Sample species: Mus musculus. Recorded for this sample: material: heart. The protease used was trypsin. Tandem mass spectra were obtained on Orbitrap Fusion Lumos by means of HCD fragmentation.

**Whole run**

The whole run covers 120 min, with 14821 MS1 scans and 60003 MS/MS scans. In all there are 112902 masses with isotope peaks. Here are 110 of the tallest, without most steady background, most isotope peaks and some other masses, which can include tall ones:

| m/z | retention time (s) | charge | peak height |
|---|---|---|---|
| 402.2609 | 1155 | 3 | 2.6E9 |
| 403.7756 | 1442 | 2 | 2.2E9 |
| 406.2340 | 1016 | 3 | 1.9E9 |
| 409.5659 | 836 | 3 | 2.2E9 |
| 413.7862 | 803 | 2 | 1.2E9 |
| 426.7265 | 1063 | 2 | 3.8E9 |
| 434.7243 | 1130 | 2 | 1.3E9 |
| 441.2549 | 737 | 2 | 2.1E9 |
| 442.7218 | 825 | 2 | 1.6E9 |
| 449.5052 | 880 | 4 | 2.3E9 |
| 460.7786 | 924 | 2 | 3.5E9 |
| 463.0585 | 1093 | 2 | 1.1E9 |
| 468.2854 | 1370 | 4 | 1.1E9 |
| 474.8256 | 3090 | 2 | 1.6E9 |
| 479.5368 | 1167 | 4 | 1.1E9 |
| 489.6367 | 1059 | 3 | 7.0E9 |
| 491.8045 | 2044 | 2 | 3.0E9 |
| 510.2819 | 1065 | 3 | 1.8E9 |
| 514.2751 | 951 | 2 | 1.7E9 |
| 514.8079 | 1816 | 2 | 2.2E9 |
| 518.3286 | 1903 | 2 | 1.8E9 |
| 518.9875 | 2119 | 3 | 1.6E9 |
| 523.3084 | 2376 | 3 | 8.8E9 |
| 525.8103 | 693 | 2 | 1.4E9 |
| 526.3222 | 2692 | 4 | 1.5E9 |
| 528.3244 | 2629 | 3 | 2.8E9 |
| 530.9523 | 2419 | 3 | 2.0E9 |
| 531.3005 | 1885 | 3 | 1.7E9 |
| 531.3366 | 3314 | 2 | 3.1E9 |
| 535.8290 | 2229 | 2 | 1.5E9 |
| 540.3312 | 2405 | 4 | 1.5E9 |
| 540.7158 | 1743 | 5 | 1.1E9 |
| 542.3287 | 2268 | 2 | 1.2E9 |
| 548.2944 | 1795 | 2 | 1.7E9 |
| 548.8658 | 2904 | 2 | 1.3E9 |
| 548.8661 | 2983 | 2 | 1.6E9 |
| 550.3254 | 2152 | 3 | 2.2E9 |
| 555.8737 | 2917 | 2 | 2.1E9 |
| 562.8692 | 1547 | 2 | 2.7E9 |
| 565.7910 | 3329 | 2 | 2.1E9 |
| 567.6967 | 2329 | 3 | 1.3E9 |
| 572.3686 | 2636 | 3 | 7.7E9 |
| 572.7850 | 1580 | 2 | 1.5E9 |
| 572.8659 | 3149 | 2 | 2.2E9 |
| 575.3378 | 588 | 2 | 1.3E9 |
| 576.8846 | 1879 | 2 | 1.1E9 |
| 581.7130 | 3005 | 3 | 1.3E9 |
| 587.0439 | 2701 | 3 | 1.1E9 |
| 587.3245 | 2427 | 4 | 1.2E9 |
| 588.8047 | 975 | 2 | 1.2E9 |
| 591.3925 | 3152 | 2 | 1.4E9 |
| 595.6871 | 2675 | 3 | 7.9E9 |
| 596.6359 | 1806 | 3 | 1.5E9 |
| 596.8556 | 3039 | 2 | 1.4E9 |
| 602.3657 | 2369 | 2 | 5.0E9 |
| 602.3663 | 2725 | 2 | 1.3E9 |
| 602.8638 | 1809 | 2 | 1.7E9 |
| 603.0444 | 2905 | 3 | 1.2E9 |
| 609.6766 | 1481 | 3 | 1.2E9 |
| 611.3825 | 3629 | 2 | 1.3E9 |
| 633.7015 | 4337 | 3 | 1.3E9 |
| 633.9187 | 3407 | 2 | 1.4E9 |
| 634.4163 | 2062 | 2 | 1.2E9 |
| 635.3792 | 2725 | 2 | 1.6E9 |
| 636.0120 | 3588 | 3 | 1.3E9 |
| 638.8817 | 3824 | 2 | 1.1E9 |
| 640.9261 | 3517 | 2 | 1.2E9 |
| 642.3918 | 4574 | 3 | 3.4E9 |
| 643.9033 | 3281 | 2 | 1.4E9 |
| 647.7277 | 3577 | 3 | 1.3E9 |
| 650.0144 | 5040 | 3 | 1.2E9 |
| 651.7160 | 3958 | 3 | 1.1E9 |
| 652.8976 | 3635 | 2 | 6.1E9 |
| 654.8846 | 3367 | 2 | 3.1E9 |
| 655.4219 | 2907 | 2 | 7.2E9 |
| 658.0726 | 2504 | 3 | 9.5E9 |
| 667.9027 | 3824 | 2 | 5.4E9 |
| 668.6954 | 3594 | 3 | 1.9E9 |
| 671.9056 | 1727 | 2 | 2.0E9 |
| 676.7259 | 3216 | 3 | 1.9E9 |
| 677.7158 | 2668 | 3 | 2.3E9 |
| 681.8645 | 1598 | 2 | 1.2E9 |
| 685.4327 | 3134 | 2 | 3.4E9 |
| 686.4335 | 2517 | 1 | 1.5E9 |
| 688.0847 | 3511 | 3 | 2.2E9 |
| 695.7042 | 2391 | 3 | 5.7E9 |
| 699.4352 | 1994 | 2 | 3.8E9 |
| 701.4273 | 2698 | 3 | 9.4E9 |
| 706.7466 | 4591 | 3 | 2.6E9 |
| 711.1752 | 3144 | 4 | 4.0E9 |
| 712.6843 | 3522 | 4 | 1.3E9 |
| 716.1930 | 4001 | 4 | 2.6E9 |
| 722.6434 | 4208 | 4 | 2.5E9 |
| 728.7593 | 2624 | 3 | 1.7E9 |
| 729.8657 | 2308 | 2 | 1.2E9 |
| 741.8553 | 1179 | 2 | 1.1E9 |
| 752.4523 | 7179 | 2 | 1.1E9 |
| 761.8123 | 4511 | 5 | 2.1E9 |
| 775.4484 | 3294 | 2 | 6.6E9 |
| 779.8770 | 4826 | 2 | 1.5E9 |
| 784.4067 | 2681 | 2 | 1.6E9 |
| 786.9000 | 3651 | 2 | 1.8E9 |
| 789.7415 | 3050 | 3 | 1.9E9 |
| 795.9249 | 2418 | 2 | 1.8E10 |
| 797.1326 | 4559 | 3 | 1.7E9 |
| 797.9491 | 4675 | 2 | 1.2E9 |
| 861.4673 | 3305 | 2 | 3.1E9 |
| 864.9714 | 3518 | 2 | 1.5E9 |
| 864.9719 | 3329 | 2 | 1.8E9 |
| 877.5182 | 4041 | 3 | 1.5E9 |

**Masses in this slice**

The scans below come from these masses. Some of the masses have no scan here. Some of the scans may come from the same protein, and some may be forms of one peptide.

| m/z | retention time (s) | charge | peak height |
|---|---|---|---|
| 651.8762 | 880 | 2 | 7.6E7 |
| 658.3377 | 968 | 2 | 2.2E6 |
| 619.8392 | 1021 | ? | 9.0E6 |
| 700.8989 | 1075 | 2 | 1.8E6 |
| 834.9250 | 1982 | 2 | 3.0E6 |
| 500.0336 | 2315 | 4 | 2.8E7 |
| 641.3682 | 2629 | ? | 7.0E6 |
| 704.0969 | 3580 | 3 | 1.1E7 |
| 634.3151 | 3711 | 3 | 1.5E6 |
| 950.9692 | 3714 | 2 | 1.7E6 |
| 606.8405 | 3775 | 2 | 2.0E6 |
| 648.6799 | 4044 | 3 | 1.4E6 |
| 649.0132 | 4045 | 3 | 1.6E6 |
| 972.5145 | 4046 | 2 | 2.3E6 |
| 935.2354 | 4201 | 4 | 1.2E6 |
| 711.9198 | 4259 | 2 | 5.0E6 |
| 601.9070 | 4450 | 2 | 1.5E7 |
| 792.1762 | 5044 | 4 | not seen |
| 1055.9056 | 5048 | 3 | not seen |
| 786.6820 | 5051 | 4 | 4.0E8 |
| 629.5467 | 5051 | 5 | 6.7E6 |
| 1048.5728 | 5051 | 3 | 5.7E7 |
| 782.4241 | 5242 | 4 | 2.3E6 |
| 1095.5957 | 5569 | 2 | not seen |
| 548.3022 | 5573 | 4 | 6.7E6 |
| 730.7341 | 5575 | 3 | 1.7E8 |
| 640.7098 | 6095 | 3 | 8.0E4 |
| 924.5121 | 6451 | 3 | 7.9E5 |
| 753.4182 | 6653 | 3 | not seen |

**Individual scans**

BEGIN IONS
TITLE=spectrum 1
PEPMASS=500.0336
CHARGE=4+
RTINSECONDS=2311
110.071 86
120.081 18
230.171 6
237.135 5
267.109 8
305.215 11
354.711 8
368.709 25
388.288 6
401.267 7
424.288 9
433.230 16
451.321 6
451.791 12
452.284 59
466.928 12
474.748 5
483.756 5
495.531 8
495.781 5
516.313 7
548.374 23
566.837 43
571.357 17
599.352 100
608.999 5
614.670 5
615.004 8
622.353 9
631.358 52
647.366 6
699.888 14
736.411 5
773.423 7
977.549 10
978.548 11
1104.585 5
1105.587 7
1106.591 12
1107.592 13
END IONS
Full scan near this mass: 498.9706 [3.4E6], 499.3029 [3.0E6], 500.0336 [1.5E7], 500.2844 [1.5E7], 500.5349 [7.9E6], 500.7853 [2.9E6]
Peptide call: [+304.2071]-FFHETETPRPK[+304.2071], firm
From: NADH dehydrogenase [ubiquinone] 1 alpha subcomplex subunit 6 (Ndufa6, Q9CQZ5)
Interpreted peaks: 599.35 -> b2, 110.07 -> Imm-H, 452.28 -> b1, 631.36 -> y8(2+), 566.84 -> y7(2+), 368.71 -> b3(2+), 548.37 -> y2, 120.08 -> Imm-F, 571.36 -> a2, 433.23 -> b4(2+), 699.89 -> y9(2+), 466.93 -> y9(3+), 451.79 -> y5(2+), 305.22 -> tag ion, 424.29 -> a1, 622.35 -> y8-H2O(2+), 267.11 -> int HE, 495.53 -> precursor-H2O(4+), 401.27 -> y4(2+), 516.31 -> y6(2+), 773.42 -> y10(2+), 451.32 -> y1, 736.41 -> b3, 495.78 -> precursor-NH3(4+), 474.75 -> b5-H2O(2+), 483.76 -> b5(2+)

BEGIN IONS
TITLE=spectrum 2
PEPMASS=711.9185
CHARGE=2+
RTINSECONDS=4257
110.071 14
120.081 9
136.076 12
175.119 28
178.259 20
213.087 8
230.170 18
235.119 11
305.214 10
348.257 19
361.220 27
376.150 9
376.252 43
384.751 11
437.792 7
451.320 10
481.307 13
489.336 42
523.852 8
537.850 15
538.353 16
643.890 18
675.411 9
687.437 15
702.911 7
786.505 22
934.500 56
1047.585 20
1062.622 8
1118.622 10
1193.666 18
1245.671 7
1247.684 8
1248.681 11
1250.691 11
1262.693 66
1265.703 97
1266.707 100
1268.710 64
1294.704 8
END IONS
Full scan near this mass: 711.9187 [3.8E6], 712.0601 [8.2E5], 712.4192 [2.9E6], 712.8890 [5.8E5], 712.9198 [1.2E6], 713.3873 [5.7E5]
Peptide call: [+304.2071]-ALPTVFESVR, firm
From: Kelch-like protein 40 (Klhl40, Q9D783)
Interpreted peaks: 934.50 -> y8, 376.25 -> b1, 489.34 -> b2, 175.12 -> y1, 361.22 -> y3, 786.51 -> b5, 1047.59 -> y9, 348.26 -> a1, 687.44 -> b4, 305.21 -> tag ion, 120.08 -> Imm-F, 1062.62 -> b7, 702.91 -> precursor-H2O(2+)

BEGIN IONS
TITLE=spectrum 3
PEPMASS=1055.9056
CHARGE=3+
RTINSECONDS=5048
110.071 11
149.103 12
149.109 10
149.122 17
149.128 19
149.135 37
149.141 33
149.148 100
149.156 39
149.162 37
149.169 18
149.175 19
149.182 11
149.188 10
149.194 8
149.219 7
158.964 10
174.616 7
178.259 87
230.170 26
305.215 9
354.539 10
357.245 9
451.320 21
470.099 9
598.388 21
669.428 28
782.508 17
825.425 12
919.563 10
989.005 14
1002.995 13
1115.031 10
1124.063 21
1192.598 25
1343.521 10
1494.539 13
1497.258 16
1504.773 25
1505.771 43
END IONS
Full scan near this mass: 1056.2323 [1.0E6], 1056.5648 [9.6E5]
Peptide call: [+304.2071]-YETEK[+304.2071]NNGAGYFLEHLAFK[+304.2071] and a sodium ion in place of a proton (+21.982 Da), position not fixed by the fragments, tentative
From: Cytochrome b-c1 complex subunit 1, mitochondrial (Uqcrc1, Q9CZ13), if the peptide is right
Interpreted peaks: 669.43 -> y3, 1192.60 -> b15(2+), 1124.06 -> b14(2+), 451.32 -> y1, 598.39 -> y2, 782.51 -> y4, 1003.00 -> b12(2+), 110.07 -> Imm-H, 919.56 -> y5, 305.22 -> tag ion

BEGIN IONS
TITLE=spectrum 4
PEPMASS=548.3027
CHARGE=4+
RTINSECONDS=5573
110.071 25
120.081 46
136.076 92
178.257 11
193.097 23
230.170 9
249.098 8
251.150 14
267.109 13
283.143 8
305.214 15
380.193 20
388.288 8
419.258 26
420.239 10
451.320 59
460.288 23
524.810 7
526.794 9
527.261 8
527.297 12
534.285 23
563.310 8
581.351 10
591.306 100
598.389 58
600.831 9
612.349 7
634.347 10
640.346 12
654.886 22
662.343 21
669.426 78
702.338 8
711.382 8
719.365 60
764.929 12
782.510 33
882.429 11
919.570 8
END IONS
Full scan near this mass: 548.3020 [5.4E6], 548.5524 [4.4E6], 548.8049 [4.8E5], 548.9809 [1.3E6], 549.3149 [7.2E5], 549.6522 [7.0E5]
Peptide call: [+304.2071]-NN[+0.9840]GAGYFLEHLAFK[+304.2071], good
From: Cytochrome b-c1 complex subunit 1, mitochondrial (Uqcrc1, Q9CZ13)
Interpreted peaks: 591.31 -> b3, 136.08 -> Imm-Y, 669.43 -> y3, 719.37 -> b5, 451.32 -> y1, 598.39 -> y2, 120.08 -> Imm-F, 782.51 -> y4, 419.26 -> b1, 110.07 -> Imm-H, 460.29 -> y5(2+), 534.29 -> b2, 654.89 -> y8(2+), 662.34 -> b4, 380.19 -> int LEH, 305.21 -> tag ion, 251.15 -> int HL, 267.11 -> int EH, 764.93 -> y10(2+), 882.43 -> b6, 634.35 -> a4, 581.35 -> y7(2+), 563.31 -> a3, 527.26 -> int FLEH, 919.57 -> y5, 702.34 -> b5-NH3, 249.10 -> int EH-H2O, 524.81 -> y6(2+)

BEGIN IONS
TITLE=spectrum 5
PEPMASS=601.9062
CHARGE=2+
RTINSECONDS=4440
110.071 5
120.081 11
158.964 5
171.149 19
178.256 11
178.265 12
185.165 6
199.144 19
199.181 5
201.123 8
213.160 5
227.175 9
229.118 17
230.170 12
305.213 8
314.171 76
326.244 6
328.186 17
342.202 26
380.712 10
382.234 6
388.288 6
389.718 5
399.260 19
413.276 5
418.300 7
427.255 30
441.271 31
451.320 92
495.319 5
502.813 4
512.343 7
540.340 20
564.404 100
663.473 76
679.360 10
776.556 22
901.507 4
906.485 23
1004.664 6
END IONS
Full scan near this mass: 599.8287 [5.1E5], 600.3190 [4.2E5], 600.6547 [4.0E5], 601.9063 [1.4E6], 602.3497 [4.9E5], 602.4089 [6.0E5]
Peptide call: VVDLLVIK[+304.2071], firm
From: NADH dehydrogenase [ubiquinone] 1 alpha subcomplex subunit 6 (Ndufa6, Q9CQZ5)
Interpreted peaks: 564.40 -> y2, 451.32 -> y1, 663.47 -> y3, 314.17 -> b3, 441.27 -> int VDLL, 427.26 -> b4, 342.20 -> int DLL, 776.56 -> y4, 540.34 -> b5, 399.26 -> a4, 171.15 -> a2, 199.14 -> b2, 229.12 -> int DL, 328.19 -> int VDL, 227.18 -> int LL, 201.12 -> int DL-CO, 305.21 -> tag ion, 512.34 -> a5, 1004.66 -> y6, 185.17 -> int LV-CO, 326.24 -> int LLV, 213.16 -> int LV, 199.18 -> int LL-CO

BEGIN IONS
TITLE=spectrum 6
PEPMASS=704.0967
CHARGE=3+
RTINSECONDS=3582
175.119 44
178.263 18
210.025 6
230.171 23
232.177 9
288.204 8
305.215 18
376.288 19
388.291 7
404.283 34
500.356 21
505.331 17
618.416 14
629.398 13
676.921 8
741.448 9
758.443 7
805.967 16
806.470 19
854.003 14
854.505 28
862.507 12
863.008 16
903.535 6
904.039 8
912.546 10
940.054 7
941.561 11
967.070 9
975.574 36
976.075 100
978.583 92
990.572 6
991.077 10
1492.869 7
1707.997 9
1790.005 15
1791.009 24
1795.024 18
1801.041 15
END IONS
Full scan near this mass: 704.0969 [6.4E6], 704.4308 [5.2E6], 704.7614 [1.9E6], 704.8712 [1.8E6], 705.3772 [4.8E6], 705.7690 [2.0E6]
Peptide call: [+304.2071]-VTLSSQK[+304.2071]EELVLR, firm
From: Isoform 3 of Titin (Ttn, A2ASS6-3) (or a close relative)
Interpreted peaks: 175.12 -> y1, 404.28 -> b1, 854.51 -> y12(2+) iso1, 500.36 -> y4, 806.47 -> b9(2+) iso1, 376.29 -> a1, 305.22 -> tag ion, 505.33 -> b2, 805.97 -> b9(2+), 863.01 -> b10(2+) iso1, 854.00 -> y12(2+), 618.42 -> b3, 629.40 -> y5, 862.51 -> b10(2+), 741.45 -> b8(2+), 676.92 -> b7(2+), 904.04 -> b11-NH3(2+) iso1, 288.20 -> y2, 1492.87 -> y10, 758.44 -> y6, 903.54 -> b11-NH3(2+)

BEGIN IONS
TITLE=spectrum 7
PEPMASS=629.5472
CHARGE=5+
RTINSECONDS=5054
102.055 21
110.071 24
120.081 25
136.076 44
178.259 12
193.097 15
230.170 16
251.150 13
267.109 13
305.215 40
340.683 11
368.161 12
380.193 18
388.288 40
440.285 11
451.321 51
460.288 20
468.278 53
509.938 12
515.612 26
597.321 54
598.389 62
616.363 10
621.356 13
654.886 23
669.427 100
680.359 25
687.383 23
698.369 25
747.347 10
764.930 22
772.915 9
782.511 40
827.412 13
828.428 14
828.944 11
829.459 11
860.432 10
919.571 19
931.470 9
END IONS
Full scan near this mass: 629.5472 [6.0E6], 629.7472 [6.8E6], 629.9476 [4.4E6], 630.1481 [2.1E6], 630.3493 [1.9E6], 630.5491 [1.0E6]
Relative to scan 4, this peptide measures about 953.52 Da heavier. The peaks in common include that scan's y1, y2, y3, y4, y5, y5(2+), y8(2+) and y10(2+).
Peptide call: [+304.2071]-YETEK[+304.2071]NNGAGYFLEHLAFK[+304.2071], firm
From: Cytochrome b-c1 complex subunit 1, mitochondrial (Uqcrc1, Q9CZ13)
Interpreted peaks: 669.43 -> y3, 598.39 -> y2, 597.32 -> b2, 468.28 -> b1, 451.32 -> y1, 136.08 -> Imm-Y, 305.22 -> tag ion, 782.51 -> y4, 120.08 -> Imm-F, 680.36 -> b3-H2O, 698.37 -> b3, 110.07 -> Imm-H, 654.89 -> y8(2+), 687.38 -> b6(2+), 764.93 -> y10(2+), 102.06 -> Imm-E, 460.29 -> y5(2+), 919.57 -> y5, 380.19 -> int LEH, 828.43 -> b10-NH3(2+), 267.11 -> int EH, 251.15 -> int HL, 827.41 -> b4, 621.36 -> b5-H2O(2+), 368.16 -> int GYF, 440.29 -> a1, 772.92 -> b8(2+)

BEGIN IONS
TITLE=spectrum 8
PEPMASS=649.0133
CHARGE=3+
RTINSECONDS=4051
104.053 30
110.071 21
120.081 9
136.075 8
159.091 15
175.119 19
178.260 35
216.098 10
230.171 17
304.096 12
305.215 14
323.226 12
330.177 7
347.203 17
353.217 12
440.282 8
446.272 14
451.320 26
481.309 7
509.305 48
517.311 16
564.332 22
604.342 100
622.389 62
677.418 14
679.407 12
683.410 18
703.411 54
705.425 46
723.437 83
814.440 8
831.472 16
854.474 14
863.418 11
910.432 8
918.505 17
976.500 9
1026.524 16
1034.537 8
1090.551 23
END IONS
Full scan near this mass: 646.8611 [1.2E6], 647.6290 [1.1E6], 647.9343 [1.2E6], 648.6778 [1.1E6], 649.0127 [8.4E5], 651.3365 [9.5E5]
Peptide call: [+304.2071]-GFLTMGDSQVSAVATR as its M+1 isotope, firm
From: Isoform 3 of Titin (Ttn, A2ASS6-3) (or a close relative)
Interpreted peaks: 604.34 -> y6, 723.44 -> b4, 622.39 -> b3, 703.41 -> y7, 509.31 -> b2, 705.43 -> b4-H2O, 104.05 -> Imm-M, 1090.55 -> y11, 175.12 -> y1, 347.20 -> y3, 918.51 -> y9, 517.31 -> y5, 831.47 -> y8, 1026.52 -> b7, 446.27 -> y4, 854.47 -> b5, 305.22 -> tag ion, 304.10 -> int MGD, 216.10 -> int SQ, 120.08 -> Imm-F, 814.44 -> y8-NH3, 330.18 -> y3-NH3, 481.31 -> a2

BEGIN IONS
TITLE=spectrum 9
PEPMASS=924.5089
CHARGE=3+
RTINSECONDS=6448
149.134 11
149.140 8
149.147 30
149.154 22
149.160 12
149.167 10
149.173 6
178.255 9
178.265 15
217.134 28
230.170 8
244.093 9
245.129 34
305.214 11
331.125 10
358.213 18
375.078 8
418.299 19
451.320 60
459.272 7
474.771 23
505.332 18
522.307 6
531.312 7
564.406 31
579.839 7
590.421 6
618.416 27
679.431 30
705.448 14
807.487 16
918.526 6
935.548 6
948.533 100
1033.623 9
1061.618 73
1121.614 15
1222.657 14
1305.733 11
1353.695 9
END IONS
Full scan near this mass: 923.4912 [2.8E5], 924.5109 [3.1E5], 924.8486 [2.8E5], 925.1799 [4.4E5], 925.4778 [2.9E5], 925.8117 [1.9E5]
Peptide call: [+304.2071]-LSLSQDLPFLMTGEQQDLK[+304.2071], firm
From: Isoform 3 of Titin (Ttn, A2ASS6-3)
Interpreted peaks: 948.53 -> b6, 1061.62 -> b7, 451.32 -> y1, 245.13 -> int PF, 564.41 -> y2, 679.43 -> y3, 217.13 -> int PF-CO, 618.42 -> b3, 418.30 -> b1, 505.33 -> b2, 358.21 -> int LPF, 807.49 -> y4, 1121.61 -> y7, 1222.66 -> y8, 705.45 -> b4, 1305.73 -> b9, 305.21 -> tag ion, 331.13 -> int SQD, 1353.70 -> y9, 1033.62 -> a7, 244.09 -> int QD, 459.27 -> y5-H2O(2+), 935.55 -> y5, 918.53 -> y5-NH3, 590.42 -> a3

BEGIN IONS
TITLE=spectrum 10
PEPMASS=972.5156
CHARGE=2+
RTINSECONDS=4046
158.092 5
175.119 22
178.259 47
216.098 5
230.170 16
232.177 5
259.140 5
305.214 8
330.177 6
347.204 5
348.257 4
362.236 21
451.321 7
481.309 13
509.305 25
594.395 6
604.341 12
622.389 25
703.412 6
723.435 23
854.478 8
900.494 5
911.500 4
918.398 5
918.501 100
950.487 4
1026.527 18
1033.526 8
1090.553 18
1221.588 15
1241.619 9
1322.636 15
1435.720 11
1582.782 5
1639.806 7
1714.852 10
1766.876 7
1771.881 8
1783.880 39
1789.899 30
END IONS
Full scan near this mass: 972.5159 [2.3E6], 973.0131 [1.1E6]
Peptide call: [+304.2071]-GFLTMGDSQVSAVATR, firm
From: Isoform 3 of Titin (Ttn, A2ASS6-3) (or a close relative)
Interpreted peaks: 918.50 -> y9, 622.39 -> b3, 509.31 -> b2, 723.44 -> b4, 175.12 -> y1, 362.24 -> b1, 1090.55 -> y11, 1026.53 -> b7, 1322.64 -> y13, 1221.59 -> y12, 481.31 -> a2, 604.34 -> y6, 1435.72 -> y14, 1241.62 -> b9, 305.21 -> tag ion, 854.48 -> b5, 1033.53 -> y10, 703.41 -> y7, 330.18 -> y3-NH3, 594.40 -> a3, 216.10 -> int SQ, 347.20 -> y3, 158.09 -> y1-NH3, 1582.78 -> y15, 900.49 -> y9-H2O, 259.14 -> y2-NH3, 911.50 -> b6

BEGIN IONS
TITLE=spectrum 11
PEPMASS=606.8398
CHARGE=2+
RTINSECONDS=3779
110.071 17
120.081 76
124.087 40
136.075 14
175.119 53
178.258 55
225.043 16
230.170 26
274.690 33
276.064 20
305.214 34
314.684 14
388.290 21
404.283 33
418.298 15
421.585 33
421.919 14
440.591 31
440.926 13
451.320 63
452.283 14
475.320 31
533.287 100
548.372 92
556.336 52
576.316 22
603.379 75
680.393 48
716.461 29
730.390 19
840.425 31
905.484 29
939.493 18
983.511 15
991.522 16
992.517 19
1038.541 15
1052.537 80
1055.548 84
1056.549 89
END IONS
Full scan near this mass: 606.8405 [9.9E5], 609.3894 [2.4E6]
Peptide call: [+304.2071]-FLDC[+57.0215]VVR, firm
From: Kelch-like protein 40 (Klhl40, Q9D783)
Interpreted peaks: 533.29 -> y4, 120.08 -> Imm-F, 175.12 -> y1, 680.39 -> b3, 305.21 -> tag ion, 840.43 -> b4, 939.49 -> b5, 452.28 -> b1

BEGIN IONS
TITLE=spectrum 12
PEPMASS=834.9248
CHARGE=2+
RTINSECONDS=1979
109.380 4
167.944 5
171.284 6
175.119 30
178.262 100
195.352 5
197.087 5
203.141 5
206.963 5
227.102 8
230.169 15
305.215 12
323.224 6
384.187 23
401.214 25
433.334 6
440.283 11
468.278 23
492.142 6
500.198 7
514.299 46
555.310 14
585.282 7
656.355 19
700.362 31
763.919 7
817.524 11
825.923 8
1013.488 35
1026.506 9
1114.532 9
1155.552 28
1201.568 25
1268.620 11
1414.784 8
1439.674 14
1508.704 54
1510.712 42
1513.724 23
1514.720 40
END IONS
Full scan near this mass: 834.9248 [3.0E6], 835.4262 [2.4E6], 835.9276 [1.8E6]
Peptide call: [+304.2071]-YSTPSEGEIPER, firm
From: Isoform 3 of Titin (Ttn, A2ASS6-3)
Interpreted peaks: 514.30 -> y4, 1013.49 -> y9, 700.36 -> y6, 175.12 -> y1, 1155.55 -> b8, 1201.57 -> y11, 401.21 -> y3, 468.28 -> b1, 384.19 -> y3-NH3, 656.36 -> b3, 555.31 -> b2, 305.22 -> tag ion, 440.28 -> a1, 1026.51 -> b7, 1114.53 -> y10, 825.92 -> precursor-H2O(2+), 227.10 -> int PE, 500.20 -> int PSEGE

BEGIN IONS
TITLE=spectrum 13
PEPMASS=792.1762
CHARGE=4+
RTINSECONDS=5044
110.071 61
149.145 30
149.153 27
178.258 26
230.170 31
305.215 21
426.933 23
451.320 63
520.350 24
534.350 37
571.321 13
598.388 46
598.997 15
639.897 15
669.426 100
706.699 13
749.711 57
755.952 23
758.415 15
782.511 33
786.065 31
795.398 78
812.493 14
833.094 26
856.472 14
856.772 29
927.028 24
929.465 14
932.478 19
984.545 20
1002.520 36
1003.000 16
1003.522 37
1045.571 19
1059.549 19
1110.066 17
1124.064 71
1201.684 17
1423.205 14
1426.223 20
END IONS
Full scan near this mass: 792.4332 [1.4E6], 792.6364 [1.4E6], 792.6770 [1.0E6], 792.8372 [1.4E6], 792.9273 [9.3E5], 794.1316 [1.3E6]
Peptide call: [+304.2071]-YETEK[+304.2071]NNGAGYFLEHLAFK[+304.2071] + a sodium ion in place of a proton (+21.982 Da) (site open), tentative
From: Cytochrome b-c1 complex subunit 1, mitochondrial (Uqcrc1, Q9CZ13), if the peptide is right
Interpreted peaks: 669.43 -> y3, 795.40 -> b15(3+), 1124.06 -> b14(2+), 451.32 -> y1, 110.07 -> Imm-H, 598.39 -> y2, 782.51 -> y4, 856.77 -> b17(3+), 833.09 -> b16(3+), 305.22 -> tag ion, 1059.55 -> b13(2+), 1003.00 -> b12(2+), 929.47 -> b11(2+)

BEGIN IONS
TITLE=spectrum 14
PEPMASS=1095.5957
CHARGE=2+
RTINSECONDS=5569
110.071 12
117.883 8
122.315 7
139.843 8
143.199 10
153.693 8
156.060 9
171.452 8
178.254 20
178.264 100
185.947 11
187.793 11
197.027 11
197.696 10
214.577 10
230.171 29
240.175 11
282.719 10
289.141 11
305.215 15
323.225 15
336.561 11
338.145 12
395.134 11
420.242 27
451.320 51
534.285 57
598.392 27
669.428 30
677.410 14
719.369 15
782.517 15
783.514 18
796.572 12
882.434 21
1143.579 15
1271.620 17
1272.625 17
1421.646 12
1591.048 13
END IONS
Same neutral mass as scan 4, at another charge and at about the same time. A modification may sit on another residue here, which would move the fragments between the two sites. Shared peaks include scan 4's b2, b5, b6, y1, y2, y3 and y4.
Peptide call: [+304.2071]-N[+0.9840]NGAGYFLEHLAFK[+304.2071], fair; alternatively [+304.2071]-NN[+0.9840]GAGYFLEHLAFK[+304.2071], speculative
From: Cytochrome b-c1 complex subunit 1, mitochondrial (Uqcrc1, Q9CZ13)
Interpreted peaks, assuming the first: 534.29 -> b2, 451.32 -> y1, 669.43 -> y3, 598.39 -> y2, 420.24 -> b1, 882.43 -> b6, 1272.63 -> b9 iso1, 1271.62 -> b9, 305.22 -> tag ion, 719.37 -> b5, 782.52 -> y4, 110.07 -> Imm-H

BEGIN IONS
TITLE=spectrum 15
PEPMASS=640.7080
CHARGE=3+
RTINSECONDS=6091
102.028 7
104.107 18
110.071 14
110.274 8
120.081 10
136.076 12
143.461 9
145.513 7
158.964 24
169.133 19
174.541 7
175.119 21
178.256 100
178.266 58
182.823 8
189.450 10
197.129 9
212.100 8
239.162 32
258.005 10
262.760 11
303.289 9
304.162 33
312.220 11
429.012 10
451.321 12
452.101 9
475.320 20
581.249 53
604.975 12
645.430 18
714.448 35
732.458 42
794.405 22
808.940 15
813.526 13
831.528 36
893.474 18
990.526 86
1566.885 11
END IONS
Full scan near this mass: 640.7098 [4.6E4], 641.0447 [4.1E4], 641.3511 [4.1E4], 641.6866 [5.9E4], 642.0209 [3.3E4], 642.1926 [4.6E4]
Peptide call: [+304.2071]-LGLGSVVPVEYLVDR, firm
From: Lysine-specific demethylase 3B (Kdm3b, Q6ZPY7)
Interpreted peaks: 990.53 -> y8, 732.46 -> b5, 831.53 -> b6, 714.45 -> b5-H2O, 794.41 -> y6, 175.12 -> y1, 475.32 -> b2, 893.47 -> y7, 645.43 -> b4, 136.08 -> Imm-Y

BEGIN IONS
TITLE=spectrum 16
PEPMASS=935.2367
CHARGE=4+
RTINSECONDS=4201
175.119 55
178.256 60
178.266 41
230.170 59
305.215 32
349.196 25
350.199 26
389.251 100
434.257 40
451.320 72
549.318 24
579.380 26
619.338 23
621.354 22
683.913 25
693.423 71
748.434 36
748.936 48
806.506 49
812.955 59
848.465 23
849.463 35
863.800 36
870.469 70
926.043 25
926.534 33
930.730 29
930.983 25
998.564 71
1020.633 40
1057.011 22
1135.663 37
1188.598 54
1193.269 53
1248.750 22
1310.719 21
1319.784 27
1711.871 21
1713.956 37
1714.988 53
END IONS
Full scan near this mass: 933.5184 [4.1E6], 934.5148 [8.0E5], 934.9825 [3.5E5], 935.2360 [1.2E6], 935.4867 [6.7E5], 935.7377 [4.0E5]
Peptide call: [+304.2071]-EANQGTEDTK[+304.2071]AEDDEERVLPGILNDTLR as its M+1 isotope, good
From: Kelch-like protein 40 (Klhl40, Q9D783)
Interpreted peaks: 389.25 -> y3, 998.56 -> y9, 870.47 -> y15(2+), 812.96 -> y14(2+), 175.12 -> y1, 748.94 -> y13(2+) iso1, 434.26 -> b1, 748.43 -> y13(2+), 305.22 -> tag ion, 930.73 -> precursor-NH3(4+), 683.91 -> y12(2+), 930.98 -> precursor-NH3(4+) iso1, 619.34 -> b3, 1057.01 -> b14(2+)

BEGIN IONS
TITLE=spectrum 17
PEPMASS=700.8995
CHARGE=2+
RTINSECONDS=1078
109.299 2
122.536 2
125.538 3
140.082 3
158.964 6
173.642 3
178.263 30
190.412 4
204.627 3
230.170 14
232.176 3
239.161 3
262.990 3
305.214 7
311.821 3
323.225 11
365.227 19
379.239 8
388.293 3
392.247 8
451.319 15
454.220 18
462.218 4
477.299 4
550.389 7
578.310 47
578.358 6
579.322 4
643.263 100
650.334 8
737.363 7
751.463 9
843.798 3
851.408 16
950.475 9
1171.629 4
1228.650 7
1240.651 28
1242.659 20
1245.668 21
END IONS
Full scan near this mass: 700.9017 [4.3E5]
Peptide call: [+304.2071]-SEESNVK[+304.2071], firm
From: Breast carcinoma-amplified sequence 1 homolog (Bcas1, Q80YN3)
Interpreted peaks: 851.41 -> b5, 451.32 -> y1, 950.48 -> b6, 751.46 -> y4, 650.33 -> b3, 392.25 -> b1, 305.21 -> tag ion, 550.39 -> y2, 737.36 -> b4

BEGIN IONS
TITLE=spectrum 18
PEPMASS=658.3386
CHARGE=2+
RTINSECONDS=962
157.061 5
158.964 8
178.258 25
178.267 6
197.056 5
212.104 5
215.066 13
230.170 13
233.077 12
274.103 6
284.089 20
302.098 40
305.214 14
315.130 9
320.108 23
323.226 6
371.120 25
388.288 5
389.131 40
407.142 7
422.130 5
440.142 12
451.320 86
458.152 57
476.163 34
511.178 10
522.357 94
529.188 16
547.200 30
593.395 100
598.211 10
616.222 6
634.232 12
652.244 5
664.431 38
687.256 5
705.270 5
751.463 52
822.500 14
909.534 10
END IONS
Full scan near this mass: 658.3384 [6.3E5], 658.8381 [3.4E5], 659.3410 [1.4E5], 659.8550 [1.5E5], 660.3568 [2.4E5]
Peptide call: unknown

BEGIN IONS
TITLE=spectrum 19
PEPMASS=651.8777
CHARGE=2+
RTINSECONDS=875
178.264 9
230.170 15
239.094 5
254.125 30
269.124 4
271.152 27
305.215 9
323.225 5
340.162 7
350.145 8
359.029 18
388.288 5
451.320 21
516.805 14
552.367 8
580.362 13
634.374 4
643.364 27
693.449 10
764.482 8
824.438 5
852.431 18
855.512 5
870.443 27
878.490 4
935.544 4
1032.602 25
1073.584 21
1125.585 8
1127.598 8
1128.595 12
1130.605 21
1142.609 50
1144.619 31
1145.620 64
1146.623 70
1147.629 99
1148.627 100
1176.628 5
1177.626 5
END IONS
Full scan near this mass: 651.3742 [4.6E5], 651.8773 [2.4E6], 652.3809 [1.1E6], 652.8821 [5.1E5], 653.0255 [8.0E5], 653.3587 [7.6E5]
Peptide call: NRPGNALEK[+304.2071], firm
From: Cytochrome b-c1 complex subunit 1, mitochondrial (Uqcrc1, Q9CZ13)
Interpreted peaks: 254.13 -> b2-NH3, 643.36 -> precursor-NH3(2+), 271.15 -> b2, 1032.60 -> y7, 451.32 -> y1, 852.43 -> b8, 516.81 -> y7(2+), 580.36 -> y2, 693.45 -> y3, 305.22 -> tag ion, 764.48 -> y4, 340.16 -> int PGNA, 824.44 -> a8, 269.12 -> int PGN, 935.54 -> y6

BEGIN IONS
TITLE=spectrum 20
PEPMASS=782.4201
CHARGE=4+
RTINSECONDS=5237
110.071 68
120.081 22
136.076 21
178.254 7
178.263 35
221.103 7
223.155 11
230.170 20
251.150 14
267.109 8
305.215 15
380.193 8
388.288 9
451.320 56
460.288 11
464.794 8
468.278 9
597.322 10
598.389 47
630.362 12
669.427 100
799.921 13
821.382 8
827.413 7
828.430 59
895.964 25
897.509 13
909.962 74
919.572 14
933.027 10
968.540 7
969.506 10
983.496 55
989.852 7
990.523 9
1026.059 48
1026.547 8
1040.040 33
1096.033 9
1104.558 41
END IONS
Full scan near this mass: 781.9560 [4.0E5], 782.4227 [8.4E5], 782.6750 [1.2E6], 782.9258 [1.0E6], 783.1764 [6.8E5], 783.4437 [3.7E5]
Peptide call: [+304.2071]-YETEK[+304.2071]NN[-17.0265]GAGYFLEHLAFK[+304.2071], speculative; alternatively [+304.2071]-YETEK[+304.2071]N[-17.0265]NGAGYFLEHLAFK[+304.2071], speculative
From: Cytochrome b-c1 complex subunit 1, mitochondrial (Uqcrc1, Q9CZ13), if the peptide is right
Interpreted peaks, assuming the first: 669.43 -> y3, 909.96 -> b11(2+), 110.07 -> Imm-H, 828.43 -> b10(2+), 451.32 -> y1, 983.50 -> b12(2+), 598.39 -> y2, 1104.56 -> b14(2+), 1040.04 -> b13(2+), 120.08 -> Imm-F, 136.08 -> Imm-Y, 305.22 -> tag ion, 919.57 -> y5, 251.15 -> int HL, 799.92 -> b9(2+), 630.36 -> b5(2+), 460.29 -> y5(2+), 223.16 -> int HL-CO, 597.32 -> b2, 468.28 -> b1, 380.19 -> int LEH, 267.11 -> int EH, 827.41 -> b4

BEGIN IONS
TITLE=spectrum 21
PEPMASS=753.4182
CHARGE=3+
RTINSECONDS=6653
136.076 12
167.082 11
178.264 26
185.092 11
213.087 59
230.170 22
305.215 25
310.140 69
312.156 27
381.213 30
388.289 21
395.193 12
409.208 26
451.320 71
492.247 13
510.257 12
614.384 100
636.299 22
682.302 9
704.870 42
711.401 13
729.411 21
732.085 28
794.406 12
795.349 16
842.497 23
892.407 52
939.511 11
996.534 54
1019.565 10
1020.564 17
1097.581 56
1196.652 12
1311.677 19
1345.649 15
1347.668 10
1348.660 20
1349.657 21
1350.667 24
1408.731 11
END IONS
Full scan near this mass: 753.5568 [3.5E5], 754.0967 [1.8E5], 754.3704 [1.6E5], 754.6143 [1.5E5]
Peptide call: none found

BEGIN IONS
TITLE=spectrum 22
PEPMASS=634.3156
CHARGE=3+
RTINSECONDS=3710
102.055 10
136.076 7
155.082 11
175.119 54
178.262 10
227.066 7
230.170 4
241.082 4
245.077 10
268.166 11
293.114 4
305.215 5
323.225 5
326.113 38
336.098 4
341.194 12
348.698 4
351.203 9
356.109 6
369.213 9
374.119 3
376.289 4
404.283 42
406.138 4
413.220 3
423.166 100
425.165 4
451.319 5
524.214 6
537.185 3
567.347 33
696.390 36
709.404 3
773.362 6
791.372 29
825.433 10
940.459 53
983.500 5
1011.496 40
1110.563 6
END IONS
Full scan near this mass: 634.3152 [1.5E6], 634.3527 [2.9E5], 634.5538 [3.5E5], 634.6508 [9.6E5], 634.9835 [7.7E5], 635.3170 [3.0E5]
Peptide call: [+304.2071]-VYEEDAVPGLTPC[+47.9847]R, good
From: Cytochrome b-c1 complex subunit 1, mitochondrial (Uqcrc1, Q9CZ13)
Interpreted peaks: 423.17 -> y3, 175.12 -> y1, 940.46 -> b5, 404.28 -> b1, 1011.50 -> b6, 326.11 -> y2, 696.39 -> b3, 567.35 -> b2, 791.37 -> y7, 155.08 -> int PG, 268.17 -> int AVP, 102.06 -> Imm-E, 245.08 -> int ED, 825.43 -> b4, 369.21 -> int PGLT, 136.08 -> Imm-Y, 227.07 -> int ED-H2O, 356.11 -> int EED-H2O, 773.36 -> y7-H2O, 524.21 -> y4, 1110.56 -> b7, 305.22 -> tag ion, 983.50 -> a6, 293.11 -> int YE, 376.29 -> a1, 406.14 -> y3-NH3, 537.19 -> int YEED, 374.12 -> int EED

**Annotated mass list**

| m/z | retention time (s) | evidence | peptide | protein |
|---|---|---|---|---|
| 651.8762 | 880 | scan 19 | NRPGNALEK[+304.2071] | Uqcrc1 |
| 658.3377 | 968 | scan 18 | unassigned | - |
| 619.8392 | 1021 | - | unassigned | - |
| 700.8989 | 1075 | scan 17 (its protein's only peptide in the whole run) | [+304.2071]-SEESNVK[+304.2071] | Bcas1 (rests on one peptide) |
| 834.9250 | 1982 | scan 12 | [+304.2071]-YSTPSEGEIPER | Ttn |
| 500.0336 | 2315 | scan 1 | [+304.2071]-FFHETETPRPK[+304.2071] | Ndufa6 |
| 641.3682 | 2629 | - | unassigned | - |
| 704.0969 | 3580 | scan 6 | [+304.2071]-VTLSSQK[+304.2071]EELVLR | Ttn (or a close relative) |
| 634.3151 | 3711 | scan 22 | [+304.2071]-VYEEDAVPGLTPC[+47.9847]R | Uqcrc1 |
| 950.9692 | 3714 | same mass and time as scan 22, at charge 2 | [+304.2071]-VYEEDAVPGLTPC[+47.9847]R | Uqcrc1 |
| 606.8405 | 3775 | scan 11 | [+304.2071]-FLDC[+57.0215]VVR | Klhl40 |
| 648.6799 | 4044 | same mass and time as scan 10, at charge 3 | [+304.2071]-GFLTMGDSQVSAVATR | Ttn (or a close relative) |
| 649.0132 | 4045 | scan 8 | [+304.2071]-GFLTMGDSQVSAVATR as its M+1 isotope | Ttn (or a close relative) |
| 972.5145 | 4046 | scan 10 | [+304.2071]-GFLTMGDSQVSAVATR | Ttn (or a close relative) |
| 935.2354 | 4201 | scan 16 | [+304.2071]-EANQGTEDTK[+304.2071]AEDDEERVLPGILNDTLR as its M+1 isotope | Klhl40 |
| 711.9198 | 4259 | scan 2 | [+304.2071]-ALPTVFESVR | Klhl40 |
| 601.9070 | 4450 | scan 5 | VVDLLVIK[+304.2071] | Ndufa6 |
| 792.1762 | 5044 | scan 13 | [+304.2071]-YETEK[+304.2071]NNGAGYFLEHLAFK[+304.2071] plus a sodium ion in place of a proton (+21.982 Da), site not determined (only a guess) | Uqcrc1, if the peptide is right |
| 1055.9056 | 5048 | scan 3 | [+304.2071]-YETEK[+304.2071]NNGAGYFLEHLAFK[+304.2071] plus a sodium ion in place of a proton (+21.982 Da), site not determined (only a guess) | Uqcrc1, if the peptide is right |
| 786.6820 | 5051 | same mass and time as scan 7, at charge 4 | [+304.2071]-YETEK[+304.2071]NNGAGYFLEHLAFK[+304.2071] | Uqcrc1 |
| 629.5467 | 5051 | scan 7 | [+304.2071]-YETEK[+304.2071]NNGAGYFLEHLAFK[+304.2071] | Uqcrc1 |
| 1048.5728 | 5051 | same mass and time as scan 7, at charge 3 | [+304.2071]-YETEK[+304.2071]NNGAGYFLEHLAFK[+304.2071] | Uqcrc1 |
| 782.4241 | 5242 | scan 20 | [+304.2071]-YETEK[+304.2071]NN[-17.0265]GAGYFLEHLAFK[+304.2071] (only a guess) | Uqcrc1, if the peptide is right |
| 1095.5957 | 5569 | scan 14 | [+304.2071]-N[+0.9840]NGAGYFLEHLAFK[+304.2071] (site uncertain) | Uqcrc1 |
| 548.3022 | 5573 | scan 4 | [+304.2071]-NN[+0.9840]GAGYFLEHLAFK[+304.2071] | Uqcrc1 |
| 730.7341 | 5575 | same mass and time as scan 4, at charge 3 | [+304.2071]-NN[+0.9840]GAGYFLEHLAFK[+304.2071] | Uqcrc1 |
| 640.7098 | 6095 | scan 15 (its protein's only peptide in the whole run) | [+304.2071]-LGLGSVVPVEYLVDR | Kdm3b (rests on one peptide) |
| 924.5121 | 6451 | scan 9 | [+304.2071]-LSLSQDLPFLMTGEQQDLK[+304.2071] | Ttn |
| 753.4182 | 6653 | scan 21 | unassigned | - |

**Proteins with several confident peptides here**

- Scans 1 and 5: 2 peptides of NADH dehydrogenase [ubiquinone] 1 alpha subcomplex subunit 6 (Ndufa6, Q9CQZ5). These scans cover residues 81-88 and 109-119 of its 131 residues.
- Scans 2, 11 and 16: 3 peptides of Kelch-like protein 40 (Klhl40, Q9D783). These scans cover residues 32-38, 216-225 and 284-311 of its 621 residues.
- Scans 4, 7, 14, 19 and 22: 4 peptides of Cytochrome b-c1 complex subunit 1, mitochondrial (Uqcrc1, Q9CZ13). These scans cover residues 81-99, 103-111 and 256-269 of its 480 residues. Scans 3, 13 and 20 may belong here too.
- Scans 6, 8, 9, 10 and 12: 4 peptides of Isoform 3 of Titin (Ttn, A2ASS6-3). These scans cover residues 4719-4737, 4921-4932, 5370-5385 and 5389-5401 of its 5508 residues. 2 of the peptides could also come from a close relative.